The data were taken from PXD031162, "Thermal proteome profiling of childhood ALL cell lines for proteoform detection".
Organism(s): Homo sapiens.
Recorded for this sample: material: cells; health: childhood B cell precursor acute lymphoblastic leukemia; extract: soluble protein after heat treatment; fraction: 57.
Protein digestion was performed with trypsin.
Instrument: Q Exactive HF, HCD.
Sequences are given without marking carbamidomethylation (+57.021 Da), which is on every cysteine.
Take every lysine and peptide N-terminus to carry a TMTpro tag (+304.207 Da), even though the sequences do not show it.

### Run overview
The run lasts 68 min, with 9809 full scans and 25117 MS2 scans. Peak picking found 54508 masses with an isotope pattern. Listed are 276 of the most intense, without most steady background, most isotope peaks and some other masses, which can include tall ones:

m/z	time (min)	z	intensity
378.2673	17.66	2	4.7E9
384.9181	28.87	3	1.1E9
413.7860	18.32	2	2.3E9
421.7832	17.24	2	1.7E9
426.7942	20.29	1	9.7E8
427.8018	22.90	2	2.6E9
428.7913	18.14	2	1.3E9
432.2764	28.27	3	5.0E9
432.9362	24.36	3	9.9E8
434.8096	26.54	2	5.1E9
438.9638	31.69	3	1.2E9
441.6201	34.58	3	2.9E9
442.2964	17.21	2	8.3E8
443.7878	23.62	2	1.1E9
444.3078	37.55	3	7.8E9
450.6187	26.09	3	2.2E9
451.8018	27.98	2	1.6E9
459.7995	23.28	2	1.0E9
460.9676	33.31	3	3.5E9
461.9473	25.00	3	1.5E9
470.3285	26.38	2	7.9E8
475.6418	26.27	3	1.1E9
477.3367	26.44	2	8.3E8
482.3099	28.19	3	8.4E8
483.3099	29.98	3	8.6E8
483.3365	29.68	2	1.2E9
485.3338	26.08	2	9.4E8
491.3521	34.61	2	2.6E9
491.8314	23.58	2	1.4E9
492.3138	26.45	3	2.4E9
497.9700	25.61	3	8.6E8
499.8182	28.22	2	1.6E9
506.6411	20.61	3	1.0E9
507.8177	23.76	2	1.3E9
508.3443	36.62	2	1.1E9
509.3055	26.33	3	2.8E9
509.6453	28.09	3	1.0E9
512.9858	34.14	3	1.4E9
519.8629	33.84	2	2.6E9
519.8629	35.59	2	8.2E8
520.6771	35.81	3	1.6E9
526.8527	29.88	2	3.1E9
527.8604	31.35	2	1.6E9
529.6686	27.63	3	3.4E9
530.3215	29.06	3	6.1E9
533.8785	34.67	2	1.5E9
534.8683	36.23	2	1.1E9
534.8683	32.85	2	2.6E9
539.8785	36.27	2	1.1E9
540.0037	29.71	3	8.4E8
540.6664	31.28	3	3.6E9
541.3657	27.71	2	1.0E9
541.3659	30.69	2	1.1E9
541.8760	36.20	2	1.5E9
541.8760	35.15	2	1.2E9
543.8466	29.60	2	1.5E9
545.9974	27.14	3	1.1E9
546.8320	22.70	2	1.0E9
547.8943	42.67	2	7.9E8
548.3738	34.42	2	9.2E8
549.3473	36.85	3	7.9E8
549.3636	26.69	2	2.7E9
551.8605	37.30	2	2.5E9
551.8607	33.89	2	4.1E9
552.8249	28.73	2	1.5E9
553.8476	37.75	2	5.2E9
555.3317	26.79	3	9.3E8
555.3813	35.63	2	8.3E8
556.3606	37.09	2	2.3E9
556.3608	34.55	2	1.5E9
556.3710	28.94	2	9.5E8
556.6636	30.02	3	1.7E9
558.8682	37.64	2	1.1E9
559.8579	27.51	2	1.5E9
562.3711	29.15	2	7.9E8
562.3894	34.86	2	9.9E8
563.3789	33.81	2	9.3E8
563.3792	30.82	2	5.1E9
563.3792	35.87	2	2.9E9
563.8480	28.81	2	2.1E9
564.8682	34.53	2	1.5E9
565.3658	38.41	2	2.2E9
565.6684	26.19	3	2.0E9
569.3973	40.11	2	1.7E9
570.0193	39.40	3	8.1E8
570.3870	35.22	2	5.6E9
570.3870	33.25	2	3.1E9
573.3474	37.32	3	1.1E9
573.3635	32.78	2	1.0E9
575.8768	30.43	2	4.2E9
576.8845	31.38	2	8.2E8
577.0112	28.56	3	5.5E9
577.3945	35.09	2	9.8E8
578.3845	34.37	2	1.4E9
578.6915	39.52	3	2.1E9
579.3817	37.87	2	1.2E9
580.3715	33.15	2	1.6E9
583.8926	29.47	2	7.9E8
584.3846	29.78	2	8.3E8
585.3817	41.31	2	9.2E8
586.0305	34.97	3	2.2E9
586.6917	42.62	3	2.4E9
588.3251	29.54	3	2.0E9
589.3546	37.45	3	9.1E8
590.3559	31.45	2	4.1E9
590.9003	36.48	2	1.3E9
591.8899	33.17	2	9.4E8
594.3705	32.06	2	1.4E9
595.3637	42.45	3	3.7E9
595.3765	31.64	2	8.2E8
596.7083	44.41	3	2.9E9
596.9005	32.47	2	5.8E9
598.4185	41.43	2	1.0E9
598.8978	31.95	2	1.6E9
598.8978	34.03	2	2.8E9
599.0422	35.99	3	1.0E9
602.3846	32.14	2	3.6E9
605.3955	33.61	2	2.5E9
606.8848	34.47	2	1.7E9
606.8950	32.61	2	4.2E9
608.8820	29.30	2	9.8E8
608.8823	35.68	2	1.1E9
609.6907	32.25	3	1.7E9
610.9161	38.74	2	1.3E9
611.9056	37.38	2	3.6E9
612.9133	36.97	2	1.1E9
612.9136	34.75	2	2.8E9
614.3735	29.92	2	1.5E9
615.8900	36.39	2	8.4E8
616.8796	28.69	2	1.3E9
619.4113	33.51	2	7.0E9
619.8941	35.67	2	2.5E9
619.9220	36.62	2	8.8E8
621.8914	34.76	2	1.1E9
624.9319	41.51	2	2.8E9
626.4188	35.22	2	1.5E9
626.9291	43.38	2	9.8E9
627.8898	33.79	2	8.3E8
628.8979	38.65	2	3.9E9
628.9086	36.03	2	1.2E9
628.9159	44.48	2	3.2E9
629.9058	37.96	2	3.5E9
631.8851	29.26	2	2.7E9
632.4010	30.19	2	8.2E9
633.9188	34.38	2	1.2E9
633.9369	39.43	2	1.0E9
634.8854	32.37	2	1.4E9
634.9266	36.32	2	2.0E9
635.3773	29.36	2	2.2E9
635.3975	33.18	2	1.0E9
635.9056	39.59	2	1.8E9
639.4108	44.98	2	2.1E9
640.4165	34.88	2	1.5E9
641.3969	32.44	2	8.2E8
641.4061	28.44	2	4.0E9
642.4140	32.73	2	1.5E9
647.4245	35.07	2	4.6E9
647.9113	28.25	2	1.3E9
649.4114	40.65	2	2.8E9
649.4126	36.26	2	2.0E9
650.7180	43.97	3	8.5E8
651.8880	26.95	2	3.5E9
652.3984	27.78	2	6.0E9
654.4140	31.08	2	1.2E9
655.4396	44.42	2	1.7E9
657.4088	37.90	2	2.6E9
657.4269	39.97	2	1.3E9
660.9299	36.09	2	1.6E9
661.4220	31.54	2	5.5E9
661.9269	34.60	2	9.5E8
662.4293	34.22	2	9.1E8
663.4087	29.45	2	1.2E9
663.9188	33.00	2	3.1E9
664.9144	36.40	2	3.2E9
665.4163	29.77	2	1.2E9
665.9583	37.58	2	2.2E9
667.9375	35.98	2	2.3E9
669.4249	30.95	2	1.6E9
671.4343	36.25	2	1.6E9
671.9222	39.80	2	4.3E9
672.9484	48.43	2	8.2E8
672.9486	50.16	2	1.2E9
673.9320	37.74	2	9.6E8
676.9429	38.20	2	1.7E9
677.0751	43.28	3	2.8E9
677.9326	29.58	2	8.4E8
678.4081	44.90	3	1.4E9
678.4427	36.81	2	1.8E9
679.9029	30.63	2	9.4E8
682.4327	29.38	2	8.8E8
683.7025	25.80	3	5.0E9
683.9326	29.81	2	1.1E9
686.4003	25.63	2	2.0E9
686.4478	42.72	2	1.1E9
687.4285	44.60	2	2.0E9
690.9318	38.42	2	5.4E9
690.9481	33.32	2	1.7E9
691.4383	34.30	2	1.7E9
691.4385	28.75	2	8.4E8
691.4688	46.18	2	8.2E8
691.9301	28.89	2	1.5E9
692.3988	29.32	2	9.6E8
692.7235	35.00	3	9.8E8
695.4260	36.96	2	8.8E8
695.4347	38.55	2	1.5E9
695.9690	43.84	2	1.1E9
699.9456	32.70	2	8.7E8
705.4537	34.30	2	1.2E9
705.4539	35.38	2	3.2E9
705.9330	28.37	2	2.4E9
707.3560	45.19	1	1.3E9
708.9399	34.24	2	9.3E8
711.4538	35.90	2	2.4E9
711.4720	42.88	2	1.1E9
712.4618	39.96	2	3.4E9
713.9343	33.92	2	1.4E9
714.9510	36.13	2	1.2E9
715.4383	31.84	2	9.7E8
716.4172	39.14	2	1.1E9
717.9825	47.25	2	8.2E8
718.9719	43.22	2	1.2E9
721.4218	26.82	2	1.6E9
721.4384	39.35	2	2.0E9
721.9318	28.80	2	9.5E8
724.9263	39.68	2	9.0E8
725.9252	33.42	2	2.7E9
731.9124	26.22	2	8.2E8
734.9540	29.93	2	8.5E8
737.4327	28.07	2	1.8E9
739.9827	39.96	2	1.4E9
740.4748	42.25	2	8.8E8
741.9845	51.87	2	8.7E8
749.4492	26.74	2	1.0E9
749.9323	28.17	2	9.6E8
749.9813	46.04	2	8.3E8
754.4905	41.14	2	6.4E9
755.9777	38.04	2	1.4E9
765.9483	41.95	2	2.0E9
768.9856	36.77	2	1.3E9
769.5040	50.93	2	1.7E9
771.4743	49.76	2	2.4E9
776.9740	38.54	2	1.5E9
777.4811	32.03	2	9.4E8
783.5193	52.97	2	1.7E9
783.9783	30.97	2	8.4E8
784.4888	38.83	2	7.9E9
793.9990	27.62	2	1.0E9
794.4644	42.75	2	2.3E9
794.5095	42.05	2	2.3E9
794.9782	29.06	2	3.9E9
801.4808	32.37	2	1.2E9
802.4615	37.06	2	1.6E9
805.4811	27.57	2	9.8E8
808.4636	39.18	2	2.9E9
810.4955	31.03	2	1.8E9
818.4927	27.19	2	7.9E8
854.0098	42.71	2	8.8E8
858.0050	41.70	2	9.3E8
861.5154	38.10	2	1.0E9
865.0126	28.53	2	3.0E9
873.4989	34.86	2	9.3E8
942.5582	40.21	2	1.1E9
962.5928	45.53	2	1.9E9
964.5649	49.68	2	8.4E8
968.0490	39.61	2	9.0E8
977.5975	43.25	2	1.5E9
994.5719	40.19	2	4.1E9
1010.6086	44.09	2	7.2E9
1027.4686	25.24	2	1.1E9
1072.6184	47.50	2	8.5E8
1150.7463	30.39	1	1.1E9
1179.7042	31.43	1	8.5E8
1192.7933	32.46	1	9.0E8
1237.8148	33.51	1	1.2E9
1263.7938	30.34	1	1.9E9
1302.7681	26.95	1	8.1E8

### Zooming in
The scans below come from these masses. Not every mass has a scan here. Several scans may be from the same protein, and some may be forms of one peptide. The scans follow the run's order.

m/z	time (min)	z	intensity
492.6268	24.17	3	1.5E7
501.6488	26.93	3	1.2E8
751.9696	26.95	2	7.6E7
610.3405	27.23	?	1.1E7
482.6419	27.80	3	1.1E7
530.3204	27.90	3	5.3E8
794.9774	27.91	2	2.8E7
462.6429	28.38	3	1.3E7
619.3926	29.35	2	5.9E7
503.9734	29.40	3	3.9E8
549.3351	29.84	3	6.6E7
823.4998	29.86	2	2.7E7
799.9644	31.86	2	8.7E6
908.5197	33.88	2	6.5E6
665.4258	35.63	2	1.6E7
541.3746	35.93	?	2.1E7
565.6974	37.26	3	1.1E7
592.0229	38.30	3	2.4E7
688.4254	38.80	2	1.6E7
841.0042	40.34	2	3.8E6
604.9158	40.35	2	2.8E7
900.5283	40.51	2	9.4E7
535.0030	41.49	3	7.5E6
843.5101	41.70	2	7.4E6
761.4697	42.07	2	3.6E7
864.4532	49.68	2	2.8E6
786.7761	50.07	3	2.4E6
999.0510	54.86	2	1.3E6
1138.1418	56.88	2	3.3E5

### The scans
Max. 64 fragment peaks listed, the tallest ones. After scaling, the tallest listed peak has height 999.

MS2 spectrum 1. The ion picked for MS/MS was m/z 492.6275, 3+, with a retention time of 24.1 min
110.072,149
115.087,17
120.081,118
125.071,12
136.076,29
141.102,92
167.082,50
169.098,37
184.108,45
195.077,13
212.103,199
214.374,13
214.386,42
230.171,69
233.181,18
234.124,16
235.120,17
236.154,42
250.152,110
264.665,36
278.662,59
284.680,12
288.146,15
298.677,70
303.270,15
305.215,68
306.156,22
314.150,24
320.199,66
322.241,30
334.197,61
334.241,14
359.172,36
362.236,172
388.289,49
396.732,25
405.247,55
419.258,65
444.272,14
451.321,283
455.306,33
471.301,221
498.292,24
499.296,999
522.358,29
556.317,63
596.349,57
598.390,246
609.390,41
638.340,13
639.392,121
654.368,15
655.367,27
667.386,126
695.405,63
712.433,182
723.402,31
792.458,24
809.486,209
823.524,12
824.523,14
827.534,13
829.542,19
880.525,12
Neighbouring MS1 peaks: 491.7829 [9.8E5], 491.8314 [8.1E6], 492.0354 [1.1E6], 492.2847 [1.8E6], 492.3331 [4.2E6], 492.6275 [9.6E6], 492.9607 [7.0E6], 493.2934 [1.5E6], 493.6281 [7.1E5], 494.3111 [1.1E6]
ID: GHPAPNFK
Chance of being right: 99%
Source protein: Peroxiredoxin-1 (PRDX1, Q06830)
Explained peaks:
499.30  b2
451.32  y1
598.39  y2
471.30  a2
809.49  y4
212.10  internal PN
712.43  y3
362.24  b1
110.07  immonium H
667.39  b4
639.39  a4
120.08  immonium F
250.15  b2 2+
141.10  internal PA-CO
298.68  b3 2+
305.22  tag ion
695.41  y3-NH3
334.20  b4 2+
596.35  b3
405.25  y4 2+
184.11  internal PN-CO
169.10  internal PA
359.17  internal PNF
396.73  y4-NH3 2+
792.46  y4-NH3
306.16  internal HPA
235.12  internal HP
334.24  a1
880.53  y5

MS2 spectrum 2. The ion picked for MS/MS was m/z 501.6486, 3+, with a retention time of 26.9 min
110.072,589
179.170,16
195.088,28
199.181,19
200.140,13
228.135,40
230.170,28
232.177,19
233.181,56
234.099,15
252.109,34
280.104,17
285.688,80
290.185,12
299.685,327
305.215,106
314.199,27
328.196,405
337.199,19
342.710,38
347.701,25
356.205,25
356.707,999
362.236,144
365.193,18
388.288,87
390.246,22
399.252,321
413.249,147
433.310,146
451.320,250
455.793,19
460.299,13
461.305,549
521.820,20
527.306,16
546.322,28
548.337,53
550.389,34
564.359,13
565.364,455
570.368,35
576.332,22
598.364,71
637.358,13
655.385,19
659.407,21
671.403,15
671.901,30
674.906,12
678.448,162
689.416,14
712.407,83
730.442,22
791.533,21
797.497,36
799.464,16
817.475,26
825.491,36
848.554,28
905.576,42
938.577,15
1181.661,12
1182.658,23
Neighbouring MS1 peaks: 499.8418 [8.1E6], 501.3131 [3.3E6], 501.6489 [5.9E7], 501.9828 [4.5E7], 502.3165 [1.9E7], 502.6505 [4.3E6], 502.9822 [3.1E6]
ID: GVHGGLINK
Chance of being right: 95%
Source protein: Profilin-1 (PFN1, P07737) (or a close relative)
Explained peaks:
356.71  b5 2+
110.07  immonium H
461.31  b2
565.36  y2
328.20  b4 2+
299.69  b3 2+
451.32  y1
678.45  y3
413.25  b6 2+
433.31  a2
362.24  b1
305.22  tag ion
712.41  b5
598.36  b3
548.34  y2-NH3
905.58  y6
228.14  internal IN
797.50  a6
825.49  b6
570.37  a3
252.11  internal HGG
195.09  internal HG
848.55  y5
347.70  b5-H2O 2+
791.53  y4
521.82  y7 2+
655.39  b4
365.19  internal HGGL
938.58  b7
200.14  internal IN-CO

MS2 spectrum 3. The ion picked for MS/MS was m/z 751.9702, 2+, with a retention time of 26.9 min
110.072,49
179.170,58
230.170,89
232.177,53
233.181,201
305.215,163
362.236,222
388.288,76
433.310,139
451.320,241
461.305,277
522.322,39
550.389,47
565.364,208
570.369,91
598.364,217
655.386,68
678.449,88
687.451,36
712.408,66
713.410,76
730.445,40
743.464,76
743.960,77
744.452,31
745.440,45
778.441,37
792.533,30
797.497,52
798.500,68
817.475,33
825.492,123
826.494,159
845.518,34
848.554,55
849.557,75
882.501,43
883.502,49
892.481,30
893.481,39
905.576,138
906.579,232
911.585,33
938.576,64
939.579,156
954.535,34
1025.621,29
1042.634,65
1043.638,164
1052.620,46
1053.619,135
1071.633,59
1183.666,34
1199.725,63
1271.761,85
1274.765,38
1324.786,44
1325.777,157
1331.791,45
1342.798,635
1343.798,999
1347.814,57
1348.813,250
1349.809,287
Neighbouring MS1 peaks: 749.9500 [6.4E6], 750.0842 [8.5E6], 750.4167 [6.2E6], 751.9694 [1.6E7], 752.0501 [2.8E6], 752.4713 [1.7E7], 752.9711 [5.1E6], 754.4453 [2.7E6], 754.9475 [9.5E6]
Same neutral mass as scan 2, at another charge and at about the same time. The peaks in common include scan 2's b5, b6, b7, y1, y2, y3, y5 and y6.
ID: GVHGGLINK
Chance of being right: 95%
Source protein: Profilin-1 (PFN1, P07737) (or a close relative)
Explained peaks:
461.31  b2
451.32  y1
362.24  b1
598.36  b3
565.36  y2
305.22  tag ion
433.31  a2
905.58  y6
825.49  b6
570.37  a3
678.45  y3
743.96  precursor-NH3 2+ isotope
743.46  precursor-NH3 2+
655.39  b4
712.41  b5
1042.63  y7
938.58  b7
848.55  y5
797.50  a6
110.07  immonium H
1052.62  b8

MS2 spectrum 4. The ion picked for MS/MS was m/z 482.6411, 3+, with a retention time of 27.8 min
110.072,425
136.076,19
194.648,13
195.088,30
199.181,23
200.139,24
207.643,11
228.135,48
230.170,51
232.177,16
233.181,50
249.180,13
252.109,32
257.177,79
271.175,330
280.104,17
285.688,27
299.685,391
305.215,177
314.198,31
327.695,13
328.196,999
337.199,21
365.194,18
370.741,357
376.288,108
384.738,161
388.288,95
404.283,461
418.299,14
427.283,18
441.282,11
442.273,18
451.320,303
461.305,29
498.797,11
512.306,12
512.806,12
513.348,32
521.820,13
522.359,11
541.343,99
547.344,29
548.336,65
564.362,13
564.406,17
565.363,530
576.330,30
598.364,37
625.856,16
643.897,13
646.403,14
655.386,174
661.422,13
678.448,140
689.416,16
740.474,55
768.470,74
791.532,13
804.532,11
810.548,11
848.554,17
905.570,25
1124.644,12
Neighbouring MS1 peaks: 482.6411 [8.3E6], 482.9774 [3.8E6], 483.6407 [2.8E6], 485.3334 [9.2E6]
Compared with scan 2, the neutral mass is about 57.02 Da lighter. Shared peaks include scan 2's y1, y2, y3, y4, y5, y6 and y7 2+. Shifted by that mass, divided by the ion's charge: scan 2's b2 to 404.28 (b1 here), b3 to 541.34 (b2 here), b3 2+ to 271.18 (b2 2+ here), b4 to 598.36 (b3 here), b4 2+ to 299.69 (b3 2+ here).
ID: VHGGLINK
Chance of being right: 98%
Source protein: Profilin-1 (PFN1, P07737) (or a close relative)
Explained peaks:
328.20  b4 2+
565.36  y2
404.28  b1
110.07  immonium H
299.69  b3 2+
271.18  b2 2+
451.32  y1
305.22  tag ion
655.39  b4
384.74  b5 2+
678.45  y3
376.29  a1
541.34  b2
768.47  b5
548.34  y2-NH3
740.47  a5
228.14  internal IN
598.36  b3
513.35  a2
252.11  internal HGG
195.09  internal HG
905.57  y6
200.14  internal IN-CO
365.19  internal HGGL
848.55  y5
661.42  y3-NH3
791.53  y4
521.82  y7 2+
441.28  b6 2+

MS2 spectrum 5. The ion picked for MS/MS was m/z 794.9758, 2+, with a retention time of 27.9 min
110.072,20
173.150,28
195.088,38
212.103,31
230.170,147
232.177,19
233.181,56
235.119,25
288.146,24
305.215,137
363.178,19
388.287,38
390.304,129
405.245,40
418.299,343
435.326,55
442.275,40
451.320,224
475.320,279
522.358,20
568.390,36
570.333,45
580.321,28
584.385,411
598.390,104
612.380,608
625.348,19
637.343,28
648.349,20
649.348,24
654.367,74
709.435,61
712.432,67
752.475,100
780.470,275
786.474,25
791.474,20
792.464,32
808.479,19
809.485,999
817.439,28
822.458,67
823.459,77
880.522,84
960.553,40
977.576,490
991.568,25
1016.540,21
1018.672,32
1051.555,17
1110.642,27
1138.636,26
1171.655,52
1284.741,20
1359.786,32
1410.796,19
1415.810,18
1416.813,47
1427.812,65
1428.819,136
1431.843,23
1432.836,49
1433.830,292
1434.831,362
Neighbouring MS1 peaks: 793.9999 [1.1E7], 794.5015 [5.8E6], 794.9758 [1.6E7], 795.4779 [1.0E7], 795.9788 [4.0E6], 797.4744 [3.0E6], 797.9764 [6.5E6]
Compared with scan 1, the neutral mass is about 113.08 Da heavier. Recurring here: scan 1's y1, y2, y3, y4, y4 2+ and y5. Moved by the same mass: that scan's b1 to 475.32 (b2 here), b2 to 612.38 (b3 here), b3 to 709.44 (b4 here), b4 to 780.47 (b5 here).
ID: IGHPAPNFK
Chance of being right: 99%
Source protein: Peroxiredoxin-1 (PRDX1, Q06830)
Explained peaks:
809.49  y4
612.38  b3
977.58  y6
584.39  a3
418.30  b1
475.32  b2
780.47  b5
451.32  y1
305.22  tag ion
390.30  a1
598.39  y2
752.48  a5
880.52  y5
712.43  y3
709.44  b4
1171.66  y8
405.25  y4 2+
960.55  y6-NH3
195.09  internal GH
792.46  y4-NH3
212.10  internal PN
1110.64  a8
1138.64  b8
991.57  b7
235.12  internal HP
110.07  immonium H
791.47  y4-H2O
363.18  internal GHPA

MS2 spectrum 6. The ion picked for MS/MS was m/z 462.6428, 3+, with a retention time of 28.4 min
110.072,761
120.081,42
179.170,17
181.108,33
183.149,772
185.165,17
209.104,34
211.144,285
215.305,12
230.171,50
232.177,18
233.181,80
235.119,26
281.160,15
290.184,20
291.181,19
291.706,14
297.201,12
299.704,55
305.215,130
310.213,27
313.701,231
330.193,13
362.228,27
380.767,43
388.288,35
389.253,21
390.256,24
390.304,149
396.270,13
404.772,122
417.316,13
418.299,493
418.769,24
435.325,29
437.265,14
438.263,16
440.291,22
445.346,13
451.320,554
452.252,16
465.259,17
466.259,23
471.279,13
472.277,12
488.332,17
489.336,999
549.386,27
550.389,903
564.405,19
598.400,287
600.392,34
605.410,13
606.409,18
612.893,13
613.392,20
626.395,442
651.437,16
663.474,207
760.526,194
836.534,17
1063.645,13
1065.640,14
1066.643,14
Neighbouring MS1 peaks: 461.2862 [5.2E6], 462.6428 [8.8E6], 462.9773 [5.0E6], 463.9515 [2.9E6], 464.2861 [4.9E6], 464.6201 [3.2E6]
ID: IAHPIVK
Chance of being right: 99%
Source protein: Protein FAM76B (FAM76B, Q5HYJ3)
Explained peaks:
489.34  b2
550.39  y2
183.15  internal PI-CO
110.07  immonium H
451.32  y1
418.30  b1
626.40  b3
598.40  a3
211.14  internal PI
313.70  b3 2+
663.47  y3
760.53  y4
390.30  a1
305.22  tag ion
380.77  y4 2+
209.10  internal AH
181.11  internal AH-CO
362.23  b4 2+
310.21  internal PIV
235.12  internal HP
418.77  b5 2+
836.53  b5

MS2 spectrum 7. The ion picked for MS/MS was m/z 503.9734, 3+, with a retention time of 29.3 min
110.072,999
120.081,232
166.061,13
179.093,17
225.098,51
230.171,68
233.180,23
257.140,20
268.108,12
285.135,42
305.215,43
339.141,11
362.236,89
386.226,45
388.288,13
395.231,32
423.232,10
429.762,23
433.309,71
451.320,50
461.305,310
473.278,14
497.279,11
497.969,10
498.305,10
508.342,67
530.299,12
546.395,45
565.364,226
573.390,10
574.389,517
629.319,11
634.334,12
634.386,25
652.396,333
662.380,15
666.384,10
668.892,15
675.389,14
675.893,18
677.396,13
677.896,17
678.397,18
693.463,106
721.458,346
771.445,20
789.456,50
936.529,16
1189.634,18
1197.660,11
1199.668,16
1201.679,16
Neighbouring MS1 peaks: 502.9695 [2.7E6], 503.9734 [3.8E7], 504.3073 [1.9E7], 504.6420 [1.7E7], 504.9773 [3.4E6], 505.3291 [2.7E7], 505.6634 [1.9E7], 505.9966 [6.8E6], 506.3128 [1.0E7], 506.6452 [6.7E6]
ID: GVLFHSGGK
Chance of being right: 99%
Source protein: Platelet-activating factor acetylhydrolase IB subunit beta (PAFAH1B1, P43034)
Explained peaks:
110.07  immonium H
574.39  b3
721.46  b4
652.40  y4
461.31  b2
120.08  immonium F
565.36  y3
693.46  a4
362.24  b1
433.31  a2
508.34  y2
225.10  internal HS
451.32  y1
789.46  y5
386.23  y5-H2O 2+
546.40  a3
305.22  tag ion
285.14  internal FH
395.23  y5 2+
634.39  y4-H2O
429.76  b5 2+
771.45  y5-H2O
257.14  internal FH-CO
936.53  y6
473.28  b6 2+
530.30  b8 2+
339.14  internal HSGG
498.31  precursor-H2O 3+ isotope
497.97  precursor-H2O 3+

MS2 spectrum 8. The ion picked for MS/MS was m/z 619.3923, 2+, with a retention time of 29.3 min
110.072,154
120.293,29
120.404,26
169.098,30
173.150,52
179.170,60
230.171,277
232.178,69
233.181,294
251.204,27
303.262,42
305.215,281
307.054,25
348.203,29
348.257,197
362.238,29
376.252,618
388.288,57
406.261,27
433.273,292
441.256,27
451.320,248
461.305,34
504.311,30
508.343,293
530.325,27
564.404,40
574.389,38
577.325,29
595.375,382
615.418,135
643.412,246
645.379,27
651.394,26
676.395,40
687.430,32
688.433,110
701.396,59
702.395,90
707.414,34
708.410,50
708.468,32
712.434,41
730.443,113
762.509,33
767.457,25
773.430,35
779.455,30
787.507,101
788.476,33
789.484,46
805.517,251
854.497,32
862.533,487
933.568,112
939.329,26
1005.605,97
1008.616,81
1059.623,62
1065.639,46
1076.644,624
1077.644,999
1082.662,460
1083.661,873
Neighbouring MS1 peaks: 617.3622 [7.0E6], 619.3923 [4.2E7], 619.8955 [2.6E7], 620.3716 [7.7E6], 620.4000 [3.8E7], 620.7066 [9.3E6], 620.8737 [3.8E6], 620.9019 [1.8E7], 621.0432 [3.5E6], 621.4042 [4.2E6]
ID: AGPLSGK
Chance of being right: 98%
Source protein: Probable ATP-dependent RNA helicase DDX5 (DDX5, P17844)
Explained peaks:
376.25  b1
862.53  y6
595.38  y3
508.34  y2
433.27  b2
305.22  tag ion
805.52  y5
451.32  y1
643.41  b4
348.26  a1
615.42  a4
730.44  b5
787.51  y5-H2O
712.43  b5-H2O
530.33  b3

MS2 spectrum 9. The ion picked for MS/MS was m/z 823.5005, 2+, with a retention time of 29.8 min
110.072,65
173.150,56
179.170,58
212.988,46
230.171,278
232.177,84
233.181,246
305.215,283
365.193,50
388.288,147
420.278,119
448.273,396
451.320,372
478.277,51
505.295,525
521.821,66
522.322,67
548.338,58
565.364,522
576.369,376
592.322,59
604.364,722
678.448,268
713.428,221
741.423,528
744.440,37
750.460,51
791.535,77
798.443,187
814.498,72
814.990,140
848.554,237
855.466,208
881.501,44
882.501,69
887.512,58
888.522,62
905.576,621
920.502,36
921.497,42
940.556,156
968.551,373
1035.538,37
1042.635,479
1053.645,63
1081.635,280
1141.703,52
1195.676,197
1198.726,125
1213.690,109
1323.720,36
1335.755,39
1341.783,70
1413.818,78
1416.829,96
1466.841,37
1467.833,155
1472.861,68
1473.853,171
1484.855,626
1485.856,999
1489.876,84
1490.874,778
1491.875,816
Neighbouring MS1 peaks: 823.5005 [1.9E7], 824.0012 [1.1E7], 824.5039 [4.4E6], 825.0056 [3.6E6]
Compared with scan 3, this peptide measures about 143.06 Da heavier. Recurring here: that scan's y1, y2, y3, y5, y6 and y7. Moved by the same mass: scan 3's b1 to 505.30 (b2 here), b2 to 604.36 (b3 here), b3 to 741.42 (b4 here), b4 to 798.44 (b5 here), b5 to 855.47 (b6 here).
ID: E(+14.02)GVHGGLINK
Chance of being right: 90%
Source protein: Profilin-1 (PFN1, P07737)
Explained peaks:
604.36  b3
905.58  y6
741.42  b4
505.30  b2
565.36  y2
1042.64  y7
448.27  b1
576.37  a3
968.55  b7
451.32  y1
305.22  tag ion
1081.64  b8
678.45  y3
848.55  y5
713.43  a4
855.47  b6
1195.68  b9
798.44  b5
940.56  a7
814.99  precursor-NH3 2+
1198.73  y9
420.28  a1
791.54  y4
814.50  precursor-H2O 2+
522.32  y7 2+ isotope
521.82  y7 2+
110.07  immonium H
1053.65  a8
548.34  y2-NH3
1141.70  y8
365.19  internal HGGL

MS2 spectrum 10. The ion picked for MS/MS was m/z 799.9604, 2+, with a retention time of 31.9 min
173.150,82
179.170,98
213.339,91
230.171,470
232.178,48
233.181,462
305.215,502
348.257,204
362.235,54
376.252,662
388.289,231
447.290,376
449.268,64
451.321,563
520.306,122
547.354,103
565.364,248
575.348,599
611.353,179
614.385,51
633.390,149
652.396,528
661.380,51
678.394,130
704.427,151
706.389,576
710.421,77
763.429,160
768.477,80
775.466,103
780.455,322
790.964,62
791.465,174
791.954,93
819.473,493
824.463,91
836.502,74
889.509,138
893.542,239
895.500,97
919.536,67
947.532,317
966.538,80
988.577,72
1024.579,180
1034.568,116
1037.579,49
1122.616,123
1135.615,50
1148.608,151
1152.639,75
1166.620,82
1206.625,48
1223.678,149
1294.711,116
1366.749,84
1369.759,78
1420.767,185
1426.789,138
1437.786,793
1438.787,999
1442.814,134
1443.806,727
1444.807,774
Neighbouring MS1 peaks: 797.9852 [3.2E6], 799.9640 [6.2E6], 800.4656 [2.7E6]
ID: AAQMLQSNK
Chance of being right: 90%
Source protein: U3 small nucleolar RNA-associated protein 25 homolog (UTP25, Q68CQ4)
Explained peaks:
376.25  b1
575.35  b3
706.39  b4
451.32  y1
652.40  y3
305.22  tag ion
819.47  b5
447.29  b2
780.46  y4
947.53  b6
565.36  y2
893.54  y5
348.26  a1
1024.58  y6
763.43  y4-NH3
1148.61  b8
1223.68  y8
678.39  a4
1034.57  b7
547.35  a3
1152.64  y7
919.54  a6
790.96  precursor-H2O 2+
1135.62  y7-NH3

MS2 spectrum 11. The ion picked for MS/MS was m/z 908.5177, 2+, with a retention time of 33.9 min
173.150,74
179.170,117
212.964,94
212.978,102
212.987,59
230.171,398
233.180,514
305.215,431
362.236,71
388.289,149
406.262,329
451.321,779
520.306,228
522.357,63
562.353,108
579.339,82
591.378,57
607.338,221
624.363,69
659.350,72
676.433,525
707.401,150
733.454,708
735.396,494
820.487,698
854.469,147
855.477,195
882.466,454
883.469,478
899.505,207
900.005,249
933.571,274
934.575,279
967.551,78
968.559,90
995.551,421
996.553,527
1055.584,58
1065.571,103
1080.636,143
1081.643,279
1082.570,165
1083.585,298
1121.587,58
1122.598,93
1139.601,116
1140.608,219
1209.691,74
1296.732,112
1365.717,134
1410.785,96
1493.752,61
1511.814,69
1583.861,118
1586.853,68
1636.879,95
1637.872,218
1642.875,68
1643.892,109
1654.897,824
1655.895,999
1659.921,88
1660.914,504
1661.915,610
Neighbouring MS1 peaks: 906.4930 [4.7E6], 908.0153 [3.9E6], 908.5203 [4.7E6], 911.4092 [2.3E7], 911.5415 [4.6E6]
ID: TNSQFLSGPQK with an M+1 precursor
Chance of being right: 99%
Source protein: U3 small nucleolar RNA-associated protein 25 homolog (UTP25, Q68CQ4)
Explained peaks:
451.32  y1
733.45  y4
820.49  y5
996.55  b6 isotope
676.43  y3
735.40  b4
883.47  b5 isotope
882.47  b5
305.22  tag ion
995.55  b6
406.26  b1
1081.64  y7 isotope
934.58  y6 isotope
933.57  y6
900.01  precursor-NH3 2+ isotope
520.31  b2
607.34  b3
1140.61  b8 isotope
899.51  precursor-NH3 2+
855.48  a5 isotope
707.40  a4
854.47  a5
1080.64  y7
1139.60  b8
562.35  y2-NH3
1122.60  b8-H2O isotope
968.56  a6 isotope
579.34  a3
967.55  a6
1121.59  b8-H2O

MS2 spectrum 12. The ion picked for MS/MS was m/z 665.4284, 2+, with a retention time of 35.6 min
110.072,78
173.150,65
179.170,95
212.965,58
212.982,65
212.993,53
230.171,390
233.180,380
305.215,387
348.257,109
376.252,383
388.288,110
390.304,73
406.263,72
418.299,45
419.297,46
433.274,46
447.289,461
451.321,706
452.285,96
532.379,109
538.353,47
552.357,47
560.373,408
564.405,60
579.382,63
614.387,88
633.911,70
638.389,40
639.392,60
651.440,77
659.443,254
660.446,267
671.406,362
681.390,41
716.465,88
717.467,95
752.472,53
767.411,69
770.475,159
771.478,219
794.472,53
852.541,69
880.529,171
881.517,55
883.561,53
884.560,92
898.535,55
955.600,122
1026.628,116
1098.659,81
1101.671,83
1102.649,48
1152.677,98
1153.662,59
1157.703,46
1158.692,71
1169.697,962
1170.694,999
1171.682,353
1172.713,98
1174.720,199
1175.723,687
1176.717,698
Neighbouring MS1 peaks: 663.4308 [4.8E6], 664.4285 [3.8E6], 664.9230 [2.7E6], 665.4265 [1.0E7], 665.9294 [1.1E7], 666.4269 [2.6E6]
ID: AAIVGYK
Chance of being right: 90%
Source protein: Profilin-1 (PFN1, P07737)
Explained peaks:
451.32  y1
447.29  b2
560.37  b3
305.22  tag ion
376.25  b1
671.41  y3
659.44  b4
770.48  y4
532.38  a3
348.26  a1
716.47  b5
614.39  y2
883.56  y5
419.30  a2

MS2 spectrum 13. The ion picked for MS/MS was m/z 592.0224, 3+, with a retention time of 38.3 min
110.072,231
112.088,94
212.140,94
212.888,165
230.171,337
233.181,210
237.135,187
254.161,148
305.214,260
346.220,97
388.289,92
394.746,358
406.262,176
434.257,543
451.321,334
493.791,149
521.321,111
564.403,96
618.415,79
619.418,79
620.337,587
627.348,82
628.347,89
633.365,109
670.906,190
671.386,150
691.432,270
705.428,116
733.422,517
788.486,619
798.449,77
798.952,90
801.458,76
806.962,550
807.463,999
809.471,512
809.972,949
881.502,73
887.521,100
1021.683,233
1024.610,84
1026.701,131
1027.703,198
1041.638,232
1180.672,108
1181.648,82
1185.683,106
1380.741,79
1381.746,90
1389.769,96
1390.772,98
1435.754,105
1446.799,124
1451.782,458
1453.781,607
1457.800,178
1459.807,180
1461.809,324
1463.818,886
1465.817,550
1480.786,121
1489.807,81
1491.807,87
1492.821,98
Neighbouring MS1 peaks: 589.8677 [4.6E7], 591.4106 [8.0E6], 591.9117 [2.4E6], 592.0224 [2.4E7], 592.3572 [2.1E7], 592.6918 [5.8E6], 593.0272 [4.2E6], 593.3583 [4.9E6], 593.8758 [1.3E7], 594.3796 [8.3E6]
ID: EWIPRPPE(+14.02)K
Chance of being right: 90%
Source protein: Platelet-activating factor acetylhydrolase IB subunit beta (PAFAH1B1, P43034)
Explained peaks:
788.49  y4
620.34  b2
434.26  b1
733.42  b3
394.75  y4 2+
451.32  y1
691.43  y3
305.21  tag ion
1041.64  y6
670.91  y8 2+
406.26  a1
493.79  b5 2+
705.43  a3
521.32  y6 2+
1180.67  b7
346.22  y3 2+
112.09  immonium R-NH3
1024.61  y6-NH3

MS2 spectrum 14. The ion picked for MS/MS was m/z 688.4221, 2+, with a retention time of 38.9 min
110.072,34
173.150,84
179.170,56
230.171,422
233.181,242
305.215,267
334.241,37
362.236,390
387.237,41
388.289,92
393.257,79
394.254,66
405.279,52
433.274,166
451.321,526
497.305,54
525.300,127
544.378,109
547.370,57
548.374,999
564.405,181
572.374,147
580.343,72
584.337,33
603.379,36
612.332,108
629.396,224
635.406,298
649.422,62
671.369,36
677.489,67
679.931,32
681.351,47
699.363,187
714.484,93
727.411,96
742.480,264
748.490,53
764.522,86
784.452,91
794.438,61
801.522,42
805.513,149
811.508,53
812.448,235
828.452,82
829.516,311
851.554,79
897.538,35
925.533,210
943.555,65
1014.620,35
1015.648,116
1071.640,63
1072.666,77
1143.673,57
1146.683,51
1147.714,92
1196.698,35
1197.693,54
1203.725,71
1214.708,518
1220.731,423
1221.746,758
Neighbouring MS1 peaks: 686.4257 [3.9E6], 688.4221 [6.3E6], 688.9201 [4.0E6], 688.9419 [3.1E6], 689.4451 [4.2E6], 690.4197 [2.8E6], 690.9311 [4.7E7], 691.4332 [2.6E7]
ID: GYSSLLK
Chance of being right: 90%
Source protein: Probable ATP-dependent RNA helicase DDX5 (DDX5, P17844)
Explained peaks:
451.32  y1
362.24  b1
305.22  tag ion
812.45  b5
925.53  b6
699.36  b4
564.41  y2
525.30  b2
612.33  b3
784.45  a5
764.52  y4
851.55  y5
677.49  y3
794.44  b5-H2O
497.31  a2
681.35  b4-H2O
334.24  a1
671.37  a4
897.54  a6
1014.62  y6
584.34  a3

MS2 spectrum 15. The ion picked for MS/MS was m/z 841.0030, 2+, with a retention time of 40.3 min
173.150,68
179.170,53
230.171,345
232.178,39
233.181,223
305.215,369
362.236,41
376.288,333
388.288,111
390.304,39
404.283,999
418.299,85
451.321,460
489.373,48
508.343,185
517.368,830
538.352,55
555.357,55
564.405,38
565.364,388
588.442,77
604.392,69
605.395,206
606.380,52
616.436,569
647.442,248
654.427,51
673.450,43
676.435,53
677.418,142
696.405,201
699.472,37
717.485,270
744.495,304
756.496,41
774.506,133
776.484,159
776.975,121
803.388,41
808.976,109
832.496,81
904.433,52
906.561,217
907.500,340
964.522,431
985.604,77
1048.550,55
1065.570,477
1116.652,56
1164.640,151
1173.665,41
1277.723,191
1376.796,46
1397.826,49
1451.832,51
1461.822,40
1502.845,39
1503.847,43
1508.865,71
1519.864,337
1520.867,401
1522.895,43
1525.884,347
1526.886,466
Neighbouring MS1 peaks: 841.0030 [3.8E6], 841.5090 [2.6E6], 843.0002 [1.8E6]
ID: unidentified

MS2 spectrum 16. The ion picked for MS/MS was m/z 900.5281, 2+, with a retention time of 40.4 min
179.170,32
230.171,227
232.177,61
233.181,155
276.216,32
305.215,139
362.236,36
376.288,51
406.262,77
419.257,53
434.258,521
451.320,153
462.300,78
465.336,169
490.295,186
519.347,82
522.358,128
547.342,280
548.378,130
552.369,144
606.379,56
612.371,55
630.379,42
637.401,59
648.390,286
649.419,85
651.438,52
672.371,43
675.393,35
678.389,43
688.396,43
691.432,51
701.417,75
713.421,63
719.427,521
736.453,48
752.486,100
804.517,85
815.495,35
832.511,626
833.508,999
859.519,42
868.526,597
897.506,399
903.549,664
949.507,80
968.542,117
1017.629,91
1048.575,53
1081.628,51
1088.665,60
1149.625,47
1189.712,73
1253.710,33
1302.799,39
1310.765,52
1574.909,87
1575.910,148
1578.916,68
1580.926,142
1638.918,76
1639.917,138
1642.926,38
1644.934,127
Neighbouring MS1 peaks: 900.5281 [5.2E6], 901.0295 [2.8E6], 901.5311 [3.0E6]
ID: GGAPTFNVTVTK
Chance of being right: 90%
Source protein: Profilin-1 (PFN1, P07737)
Explained peaks:
490.30  b3
451.32  y1
552.37  y2
305.22  tag ion
752.49  y4
949.51  b7
462.30  a3
1048.58  b8
419.26  b2
651.44  y3
1310.77  y9
1149.63  b9
688.40  b5
362.24  b1

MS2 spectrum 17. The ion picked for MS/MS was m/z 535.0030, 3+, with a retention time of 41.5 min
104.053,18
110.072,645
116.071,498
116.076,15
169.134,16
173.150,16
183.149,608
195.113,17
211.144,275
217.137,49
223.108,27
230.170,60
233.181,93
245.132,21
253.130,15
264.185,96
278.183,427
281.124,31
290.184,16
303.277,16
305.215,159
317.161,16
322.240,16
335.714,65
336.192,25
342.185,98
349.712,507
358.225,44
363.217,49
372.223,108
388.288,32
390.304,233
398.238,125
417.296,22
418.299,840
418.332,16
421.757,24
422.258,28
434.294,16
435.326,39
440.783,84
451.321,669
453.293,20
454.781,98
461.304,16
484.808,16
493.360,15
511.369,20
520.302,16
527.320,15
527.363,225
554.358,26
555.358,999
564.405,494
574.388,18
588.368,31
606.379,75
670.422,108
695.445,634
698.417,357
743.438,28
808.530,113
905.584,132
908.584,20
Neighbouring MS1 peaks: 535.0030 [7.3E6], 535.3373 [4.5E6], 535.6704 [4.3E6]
ID: IHE(+14.02)PIMLK
Chance of being right: 90%
Source protein: Eukaryotic translation initiation factor 3 subunit A (EIF3A, Q14152)
Explained peaks:
555.36  b2
418.30  b1
451.32  y1
110.07  immonium H
695.45  y3
183.15  internal PI-CO
349.71  b3 2+
564.41  y2
278.18  b2 2+
698.42  b3
211.14  internal PI
390.30  a1
527.36  a2
305.22  tag ion
905.58  y5
398.24  b4 2+
808.53  y4
670.42  a3
342.19  internal PIM
454.78  b5 2+
217.14  internal IM-CO
281.12  internal HE(+14.02)
245.13  internal IM
453.29  y5 2+
104.05  immonium M
434.29  y1-NH3
520.30  b6 2+
253.13  internal HE(+14.02)-CO

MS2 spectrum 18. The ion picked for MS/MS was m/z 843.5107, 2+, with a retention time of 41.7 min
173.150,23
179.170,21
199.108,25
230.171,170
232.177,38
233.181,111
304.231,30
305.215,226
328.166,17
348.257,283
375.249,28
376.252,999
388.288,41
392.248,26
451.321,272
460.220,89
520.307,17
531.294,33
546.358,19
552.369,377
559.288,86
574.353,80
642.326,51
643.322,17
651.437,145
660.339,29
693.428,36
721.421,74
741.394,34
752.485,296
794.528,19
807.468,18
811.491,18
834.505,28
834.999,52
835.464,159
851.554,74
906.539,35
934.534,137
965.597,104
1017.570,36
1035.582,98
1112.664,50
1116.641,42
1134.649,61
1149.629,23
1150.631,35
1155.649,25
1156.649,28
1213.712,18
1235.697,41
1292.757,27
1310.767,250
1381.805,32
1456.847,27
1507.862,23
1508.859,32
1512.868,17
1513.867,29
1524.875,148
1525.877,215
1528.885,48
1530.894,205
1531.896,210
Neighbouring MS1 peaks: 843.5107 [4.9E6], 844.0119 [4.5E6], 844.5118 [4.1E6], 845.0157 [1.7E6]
Relative to scan 16, the neutral mass is about 114.03 Da lighter. Shared peaks include that scan's y1, y2, y3, y4 and y9. Shifted by that mass: scan 16's b3 to 376.25 (b1 here), b5 to 574.35 (b3 here), b7 to 835.46 (b5 here), b8 to 934.53 (b6 here), b9 to 1035.58 (b7 here).
ID: APTFNVTVTK
Chance of being right: 99%
Source protein: Profilin-1 (PFN1, P07737)
Explained peaks:
376.25  b1
552.37  y2
752.49  y4
348.26  a1
451.32  y1
1310.77  y9
305.22  tag ion
835.46  b5
651.44  y3
934.53  b6
965.60  y6
1035.58  b7
460.22  internal PTFN
559.29  internal PTFNV
574.35  b3
851.55  y5
721.42  b4
1134.65  b8
835.00  precursor-NH3 2+
1112.66  y7
1116.64  b8-H2O
1235.70  b9
693.43  a4
1017.57  b7-H2O
906.54  a6
660.34  internal PTFNVT
834.51  precursor-H2O 2+
1292.76  y9-H2O
199.11  internal PT
546.36  a3
1213.71  y8
807.47  a5

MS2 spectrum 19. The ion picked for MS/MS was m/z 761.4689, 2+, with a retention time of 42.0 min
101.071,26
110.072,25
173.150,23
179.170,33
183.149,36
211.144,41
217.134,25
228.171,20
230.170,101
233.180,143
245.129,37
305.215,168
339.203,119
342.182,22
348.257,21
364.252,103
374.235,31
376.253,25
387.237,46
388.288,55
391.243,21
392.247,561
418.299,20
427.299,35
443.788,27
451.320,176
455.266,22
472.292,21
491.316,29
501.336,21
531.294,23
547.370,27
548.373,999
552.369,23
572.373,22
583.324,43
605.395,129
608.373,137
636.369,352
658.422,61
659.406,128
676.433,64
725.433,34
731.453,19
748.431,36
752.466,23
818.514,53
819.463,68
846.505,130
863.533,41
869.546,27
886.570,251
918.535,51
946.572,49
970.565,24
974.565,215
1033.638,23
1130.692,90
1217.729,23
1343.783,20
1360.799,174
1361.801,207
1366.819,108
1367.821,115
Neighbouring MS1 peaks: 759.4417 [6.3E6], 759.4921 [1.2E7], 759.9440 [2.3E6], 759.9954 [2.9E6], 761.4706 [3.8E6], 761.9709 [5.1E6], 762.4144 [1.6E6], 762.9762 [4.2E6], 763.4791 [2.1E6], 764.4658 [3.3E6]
ID: SPFPLQPK
Chance of being right: 99%
Source protein: Integrator complex subunit 14 (INTS14, Q96SY0)
Explained peaks:
548.37  y2
392.25  b1
636.37  b3
886.57  y5
974.57  b6
451.32  y1
305.22  tag ion
608.37  a3
846.51  b5
659.41  y3-NH3
339.20  internal PLQ
364.25  a1
1130.69  y7
676.43  y3
658.42  y3-H2O
818.51  a5
946.57  a6
583.32  internal PFPLQ
211.14  internal PL
245.13  internal PF
183.15  internal PL-CO
869.55  y5-NH3
443.79  y5 2+
101.07  immonium Q
217.13  internal PF-CO
752.47  precursor-H2O 2+
1033.64  y6
455.27  internal PFPL
342.18  internal PFP

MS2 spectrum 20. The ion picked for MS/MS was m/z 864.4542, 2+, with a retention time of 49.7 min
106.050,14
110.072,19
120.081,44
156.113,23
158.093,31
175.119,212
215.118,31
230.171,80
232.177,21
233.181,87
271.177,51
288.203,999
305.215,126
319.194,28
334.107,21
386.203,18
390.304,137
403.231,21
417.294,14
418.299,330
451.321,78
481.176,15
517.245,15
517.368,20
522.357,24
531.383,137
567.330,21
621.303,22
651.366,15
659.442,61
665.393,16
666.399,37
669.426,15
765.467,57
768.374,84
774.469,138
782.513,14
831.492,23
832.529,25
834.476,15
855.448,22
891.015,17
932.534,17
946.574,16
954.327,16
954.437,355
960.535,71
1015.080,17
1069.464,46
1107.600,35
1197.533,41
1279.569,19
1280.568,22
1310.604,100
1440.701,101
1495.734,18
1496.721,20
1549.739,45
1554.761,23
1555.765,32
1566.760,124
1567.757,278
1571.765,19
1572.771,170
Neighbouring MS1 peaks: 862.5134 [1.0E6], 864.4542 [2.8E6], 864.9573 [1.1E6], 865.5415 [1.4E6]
ID: LLQDGEFSMDLR
Chance of being right: 99%
Source protein: Profilin-1 (PFN1, P07737)
Explained peaks:
288.20  y2
954.44  y8
418.30  b1
175.12  y1
774.47  b4
390.30  a1
531.38  b2
305.22  tag ion
1440.70  b10
1310.60  y11
768.37  y6
960.54  b6
659.44  b3
271.18  y2-NH3
1069.46  y9
120.08  immonium F
1197.53  y10
1107.60  b7
158.09  y1-NH3
831.49  b5
855.45  precursor-H2O 2+
621.30  y5
403.23  y3
334.11  internal SMD
386.20  y3-NH3
932.53  a6
481.18  internal FSMD
517.25  y4-NH3

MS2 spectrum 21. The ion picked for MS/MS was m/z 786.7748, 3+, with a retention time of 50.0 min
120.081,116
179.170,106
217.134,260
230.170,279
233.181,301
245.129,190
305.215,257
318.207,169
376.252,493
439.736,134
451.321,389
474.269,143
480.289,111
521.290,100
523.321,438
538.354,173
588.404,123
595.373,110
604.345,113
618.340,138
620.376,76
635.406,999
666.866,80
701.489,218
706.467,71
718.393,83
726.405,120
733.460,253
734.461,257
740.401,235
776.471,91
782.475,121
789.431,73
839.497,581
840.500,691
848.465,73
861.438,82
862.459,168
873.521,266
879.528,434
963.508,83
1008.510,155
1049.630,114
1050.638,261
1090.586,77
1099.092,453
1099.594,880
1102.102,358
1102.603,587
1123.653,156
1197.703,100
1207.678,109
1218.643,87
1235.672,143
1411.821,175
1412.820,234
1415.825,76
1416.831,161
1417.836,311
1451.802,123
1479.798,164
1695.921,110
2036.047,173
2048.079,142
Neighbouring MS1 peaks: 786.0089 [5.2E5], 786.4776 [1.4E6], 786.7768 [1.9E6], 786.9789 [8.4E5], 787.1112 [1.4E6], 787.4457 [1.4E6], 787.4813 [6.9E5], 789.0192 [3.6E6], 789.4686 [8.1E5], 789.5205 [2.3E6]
ID: SESNRFPLPFPFPSK
Chance of being right: 99%
Source protein: Integrator complex subunit 14 (INTS14, Q96SY0)
Explained peaks:
635.41  y3
879.53  y5
451.32  y1
305.22  tag ion
740.40  b10 2+
538.35  y2
318.21  y3 2+
862.46  b12 2+
1479.80  b10
1123.65  y7
1008.51  b6-NH3
1235.67  b8
618.34  b8 2+
439.74  b5 2+
1451.80  a10
782.48  y4
120.08  immonium F
1207.68  a8
521.29  b2
1218.64  b8-NH3
861.44  b5-NH3
666.87  b9 2+

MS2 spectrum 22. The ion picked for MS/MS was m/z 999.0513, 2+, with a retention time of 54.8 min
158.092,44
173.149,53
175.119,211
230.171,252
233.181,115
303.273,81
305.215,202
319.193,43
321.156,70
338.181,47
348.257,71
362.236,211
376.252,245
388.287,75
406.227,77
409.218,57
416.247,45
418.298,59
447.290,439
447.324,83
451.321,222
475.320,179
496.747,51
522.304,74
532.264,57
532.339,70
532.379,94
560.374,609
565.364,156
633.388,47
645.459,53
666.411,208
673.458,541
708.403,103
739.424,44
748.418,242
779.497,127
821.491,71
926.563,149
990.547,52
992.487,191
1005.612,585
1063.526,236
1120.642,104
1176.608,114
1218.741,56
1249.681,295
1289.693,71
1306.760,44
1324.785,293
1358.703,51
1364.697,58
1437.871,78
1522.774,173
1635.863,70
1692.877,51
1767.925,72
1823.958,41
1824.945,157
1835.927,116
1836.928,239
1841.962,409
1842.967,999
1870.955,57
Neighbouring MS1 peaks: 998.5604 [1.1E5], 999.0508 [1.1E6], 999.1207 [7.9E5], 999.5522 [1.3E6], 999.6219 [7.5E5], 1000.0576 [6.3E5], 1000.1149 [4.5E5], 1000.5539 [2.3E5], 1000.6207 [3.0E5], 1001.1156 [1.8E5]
ID: GLGTDEDAIISVLAYR
Chance of being right: 99%
Source protein: Annexin A4 (ANXA4, P09525)
Explained peaks:
1005.61  y9
1249.68  y11
748.42  b5
1063.53  b8
362.24  b1
175.12  y1
305.22  tag ion
992.49  b7
475.32  b2
1522.77  y14
1176.61  b9
1120.64  y10
708.40  y6
447.32  a2
522.30  y4
821.49  y7
1289.69  b10
321.16  y2-NH3
1635.86  y15
532.34  b3
1364.70  y12
409.22  y3
1358.70  b11-H2O
338.18  y2
633.39  b4
158.09  y1-NH3
Probable second peptide in the scan: AAILPTSIFLTNK, 2+, precursor 999.12. Ions: b2 447.29, y1 451.32, b3 560.37, y2 565.36, y3 666.41, b4 673.46, y4 779.50, y5 926.56, b9 1218.74, y9 1324.79, y10 1437.87

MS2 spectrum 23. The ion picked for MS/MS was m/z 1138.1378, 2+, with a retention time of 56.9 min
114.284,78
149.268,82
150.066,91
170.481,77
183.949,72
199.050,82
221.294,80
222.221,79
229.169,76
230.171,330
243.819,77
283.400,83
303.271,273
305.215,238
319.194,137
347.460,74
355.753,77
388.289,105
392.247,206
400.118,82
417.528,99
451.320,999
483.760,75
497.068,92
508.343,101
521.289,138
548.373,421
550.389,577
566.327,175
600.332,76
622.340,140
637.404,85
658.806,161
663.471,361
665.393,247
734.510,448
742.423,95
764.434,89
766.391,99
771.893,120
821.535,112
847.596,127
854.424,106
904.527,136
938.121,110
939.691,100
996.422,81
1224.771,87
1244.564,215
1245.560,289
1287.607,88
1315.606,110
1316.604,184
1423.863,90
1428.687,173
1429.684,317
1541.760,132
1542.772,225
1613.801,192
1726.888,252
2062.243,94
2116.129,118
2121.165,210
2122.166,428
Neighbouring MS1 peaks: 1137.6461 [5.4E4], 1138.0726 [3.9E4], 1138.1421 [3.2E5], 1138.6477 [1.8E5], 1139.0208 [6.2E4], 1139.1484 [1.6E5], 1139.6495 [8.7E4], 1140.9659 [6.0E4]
ID: SETSGSFEDALLAIVK
Chance of being right: 99%
Source protein: Annexin A4 (ANXA4, P09525)
Explained peaks:
451.32  y1
550.39  y2
734.51  y4
663.47  y3
1245.56  b9 isotope
305.22  tag ion
1542.77  b12 isotope
1244.56  b9
392.25  b1
1428.69  b11
622.34  b3
521.29  b2
1541.76  b12
847.60  y5
1315.61  b10
766.39  b5
1287.61  a10

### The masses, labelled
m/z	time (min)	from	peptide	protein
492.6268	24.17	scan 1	GHPAPNFK	PRDX1
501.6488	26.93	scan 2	GVHGGLINK	PFN1 (or a close relative)
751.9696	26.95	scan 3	GVHGGLINK	PFN1 (or a close relative)
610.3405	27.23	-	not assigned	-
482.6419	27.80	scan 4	VHGGLINK	PFN1 (or a close relative)
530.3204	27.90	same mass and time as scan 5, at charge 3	IGHPAPNFK	PRDX1
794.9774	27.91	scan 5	IGHPAPNFK	PRDX1
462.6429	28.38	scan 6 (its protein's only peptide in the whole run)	IAHPIVK	FAM76B (rests on one peptide)
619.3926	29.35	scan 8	AGPLSGK	DDX5
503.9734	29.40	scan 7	GVLFHSGGK	PAFAH1B1
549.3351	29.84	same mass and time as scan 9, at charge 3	E(+14.02)GVHGGLINK	PFN1
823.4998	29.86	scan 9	E(+14.02)GVHGGLINK	PFN1
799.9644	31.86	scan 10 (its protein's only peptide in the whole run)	AAQMLQSNK	UTP25 (rests on one peptide)
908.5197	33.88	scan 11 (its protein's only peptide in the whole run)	TNSQFLSGPQK with an M+1 precursor	UTP25 (rests on one peptide)
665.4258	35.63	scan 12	AAIVGYK	PFN1
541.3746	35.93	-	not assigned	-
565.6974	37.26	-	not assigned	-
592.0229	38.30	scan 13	EWIPRPPE(+14.02)K	PAFAH1B1
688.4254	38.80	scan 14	GYSSLLK	DDX5
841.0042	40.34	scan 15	not assigned	-
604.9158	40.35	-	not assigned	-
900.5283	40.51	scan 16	GGAPTFNVTVTK	PFN1
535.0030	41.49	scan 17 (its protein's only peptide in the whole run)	IHE(+14.02)PIMLK	EIF3A (rests on one peptide)
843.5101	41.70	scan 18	APTFNVTVTK	PFN1
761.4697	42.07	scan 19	SPFPLQPK	INTS14
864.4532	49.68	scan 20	LLQDGEFSMDLR	PFN1
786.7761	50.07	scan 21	SESNRFPLPFPFPSK	INTS14
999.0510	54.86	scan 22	GLGTDEDAIISVLAYR	ANXA4
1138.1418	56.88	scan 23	SETSGSFEDALLAIVK	ANXA4

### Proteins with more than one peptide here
- Scans 1 and 5: 2 peptides of Peroxiredoxin-1 (PRDX1, Q06830). These scans cover residues 8-16 of its 199 residues.
- Scans 2, 3, 4, 9, 12, 16, 18 and 20: 7 peptides of Profilin-1 (PFN1, P07737). These scans cover residues 20-26, 78-89, 94-105 and 117-126 of its 140 residues. 2 of the peptides could also come from a close relative.
- Scans 7 and 13: 2 peptides of Platelet-activating factor acetylhydrolase IB subunit beta (PAFAH1B1, P43034). These scans cover residues 93-101 and 343-351 of its 410 residues.
- Scans 8 and 14: 2 peptides of Probable ATP-dependent RNA helicase DDX5 (DDX5, P17844). These scans cover residues 26-32 and 517-523 of its 614 residues.
- Scans 10 and 11: 2 peptides of U3 small nucleolar RNA-associated protein 25 homolog (UTP25, Q68CQ4). These scans cover residues 260-270 and 738-746 of its 756 residues.
- Scans 19 and 21: 2 peptides of Integrator complex subunit 14 (INTS14, Q96SY0). These scans cover residues 137-151 and 387-394 of its 518 residues.
- Scans 22 and 23: 2 peptides of Annexin A4 (ANXA4, P09525). These scans cover residues 29-44 and 226-241 of its 319 residues.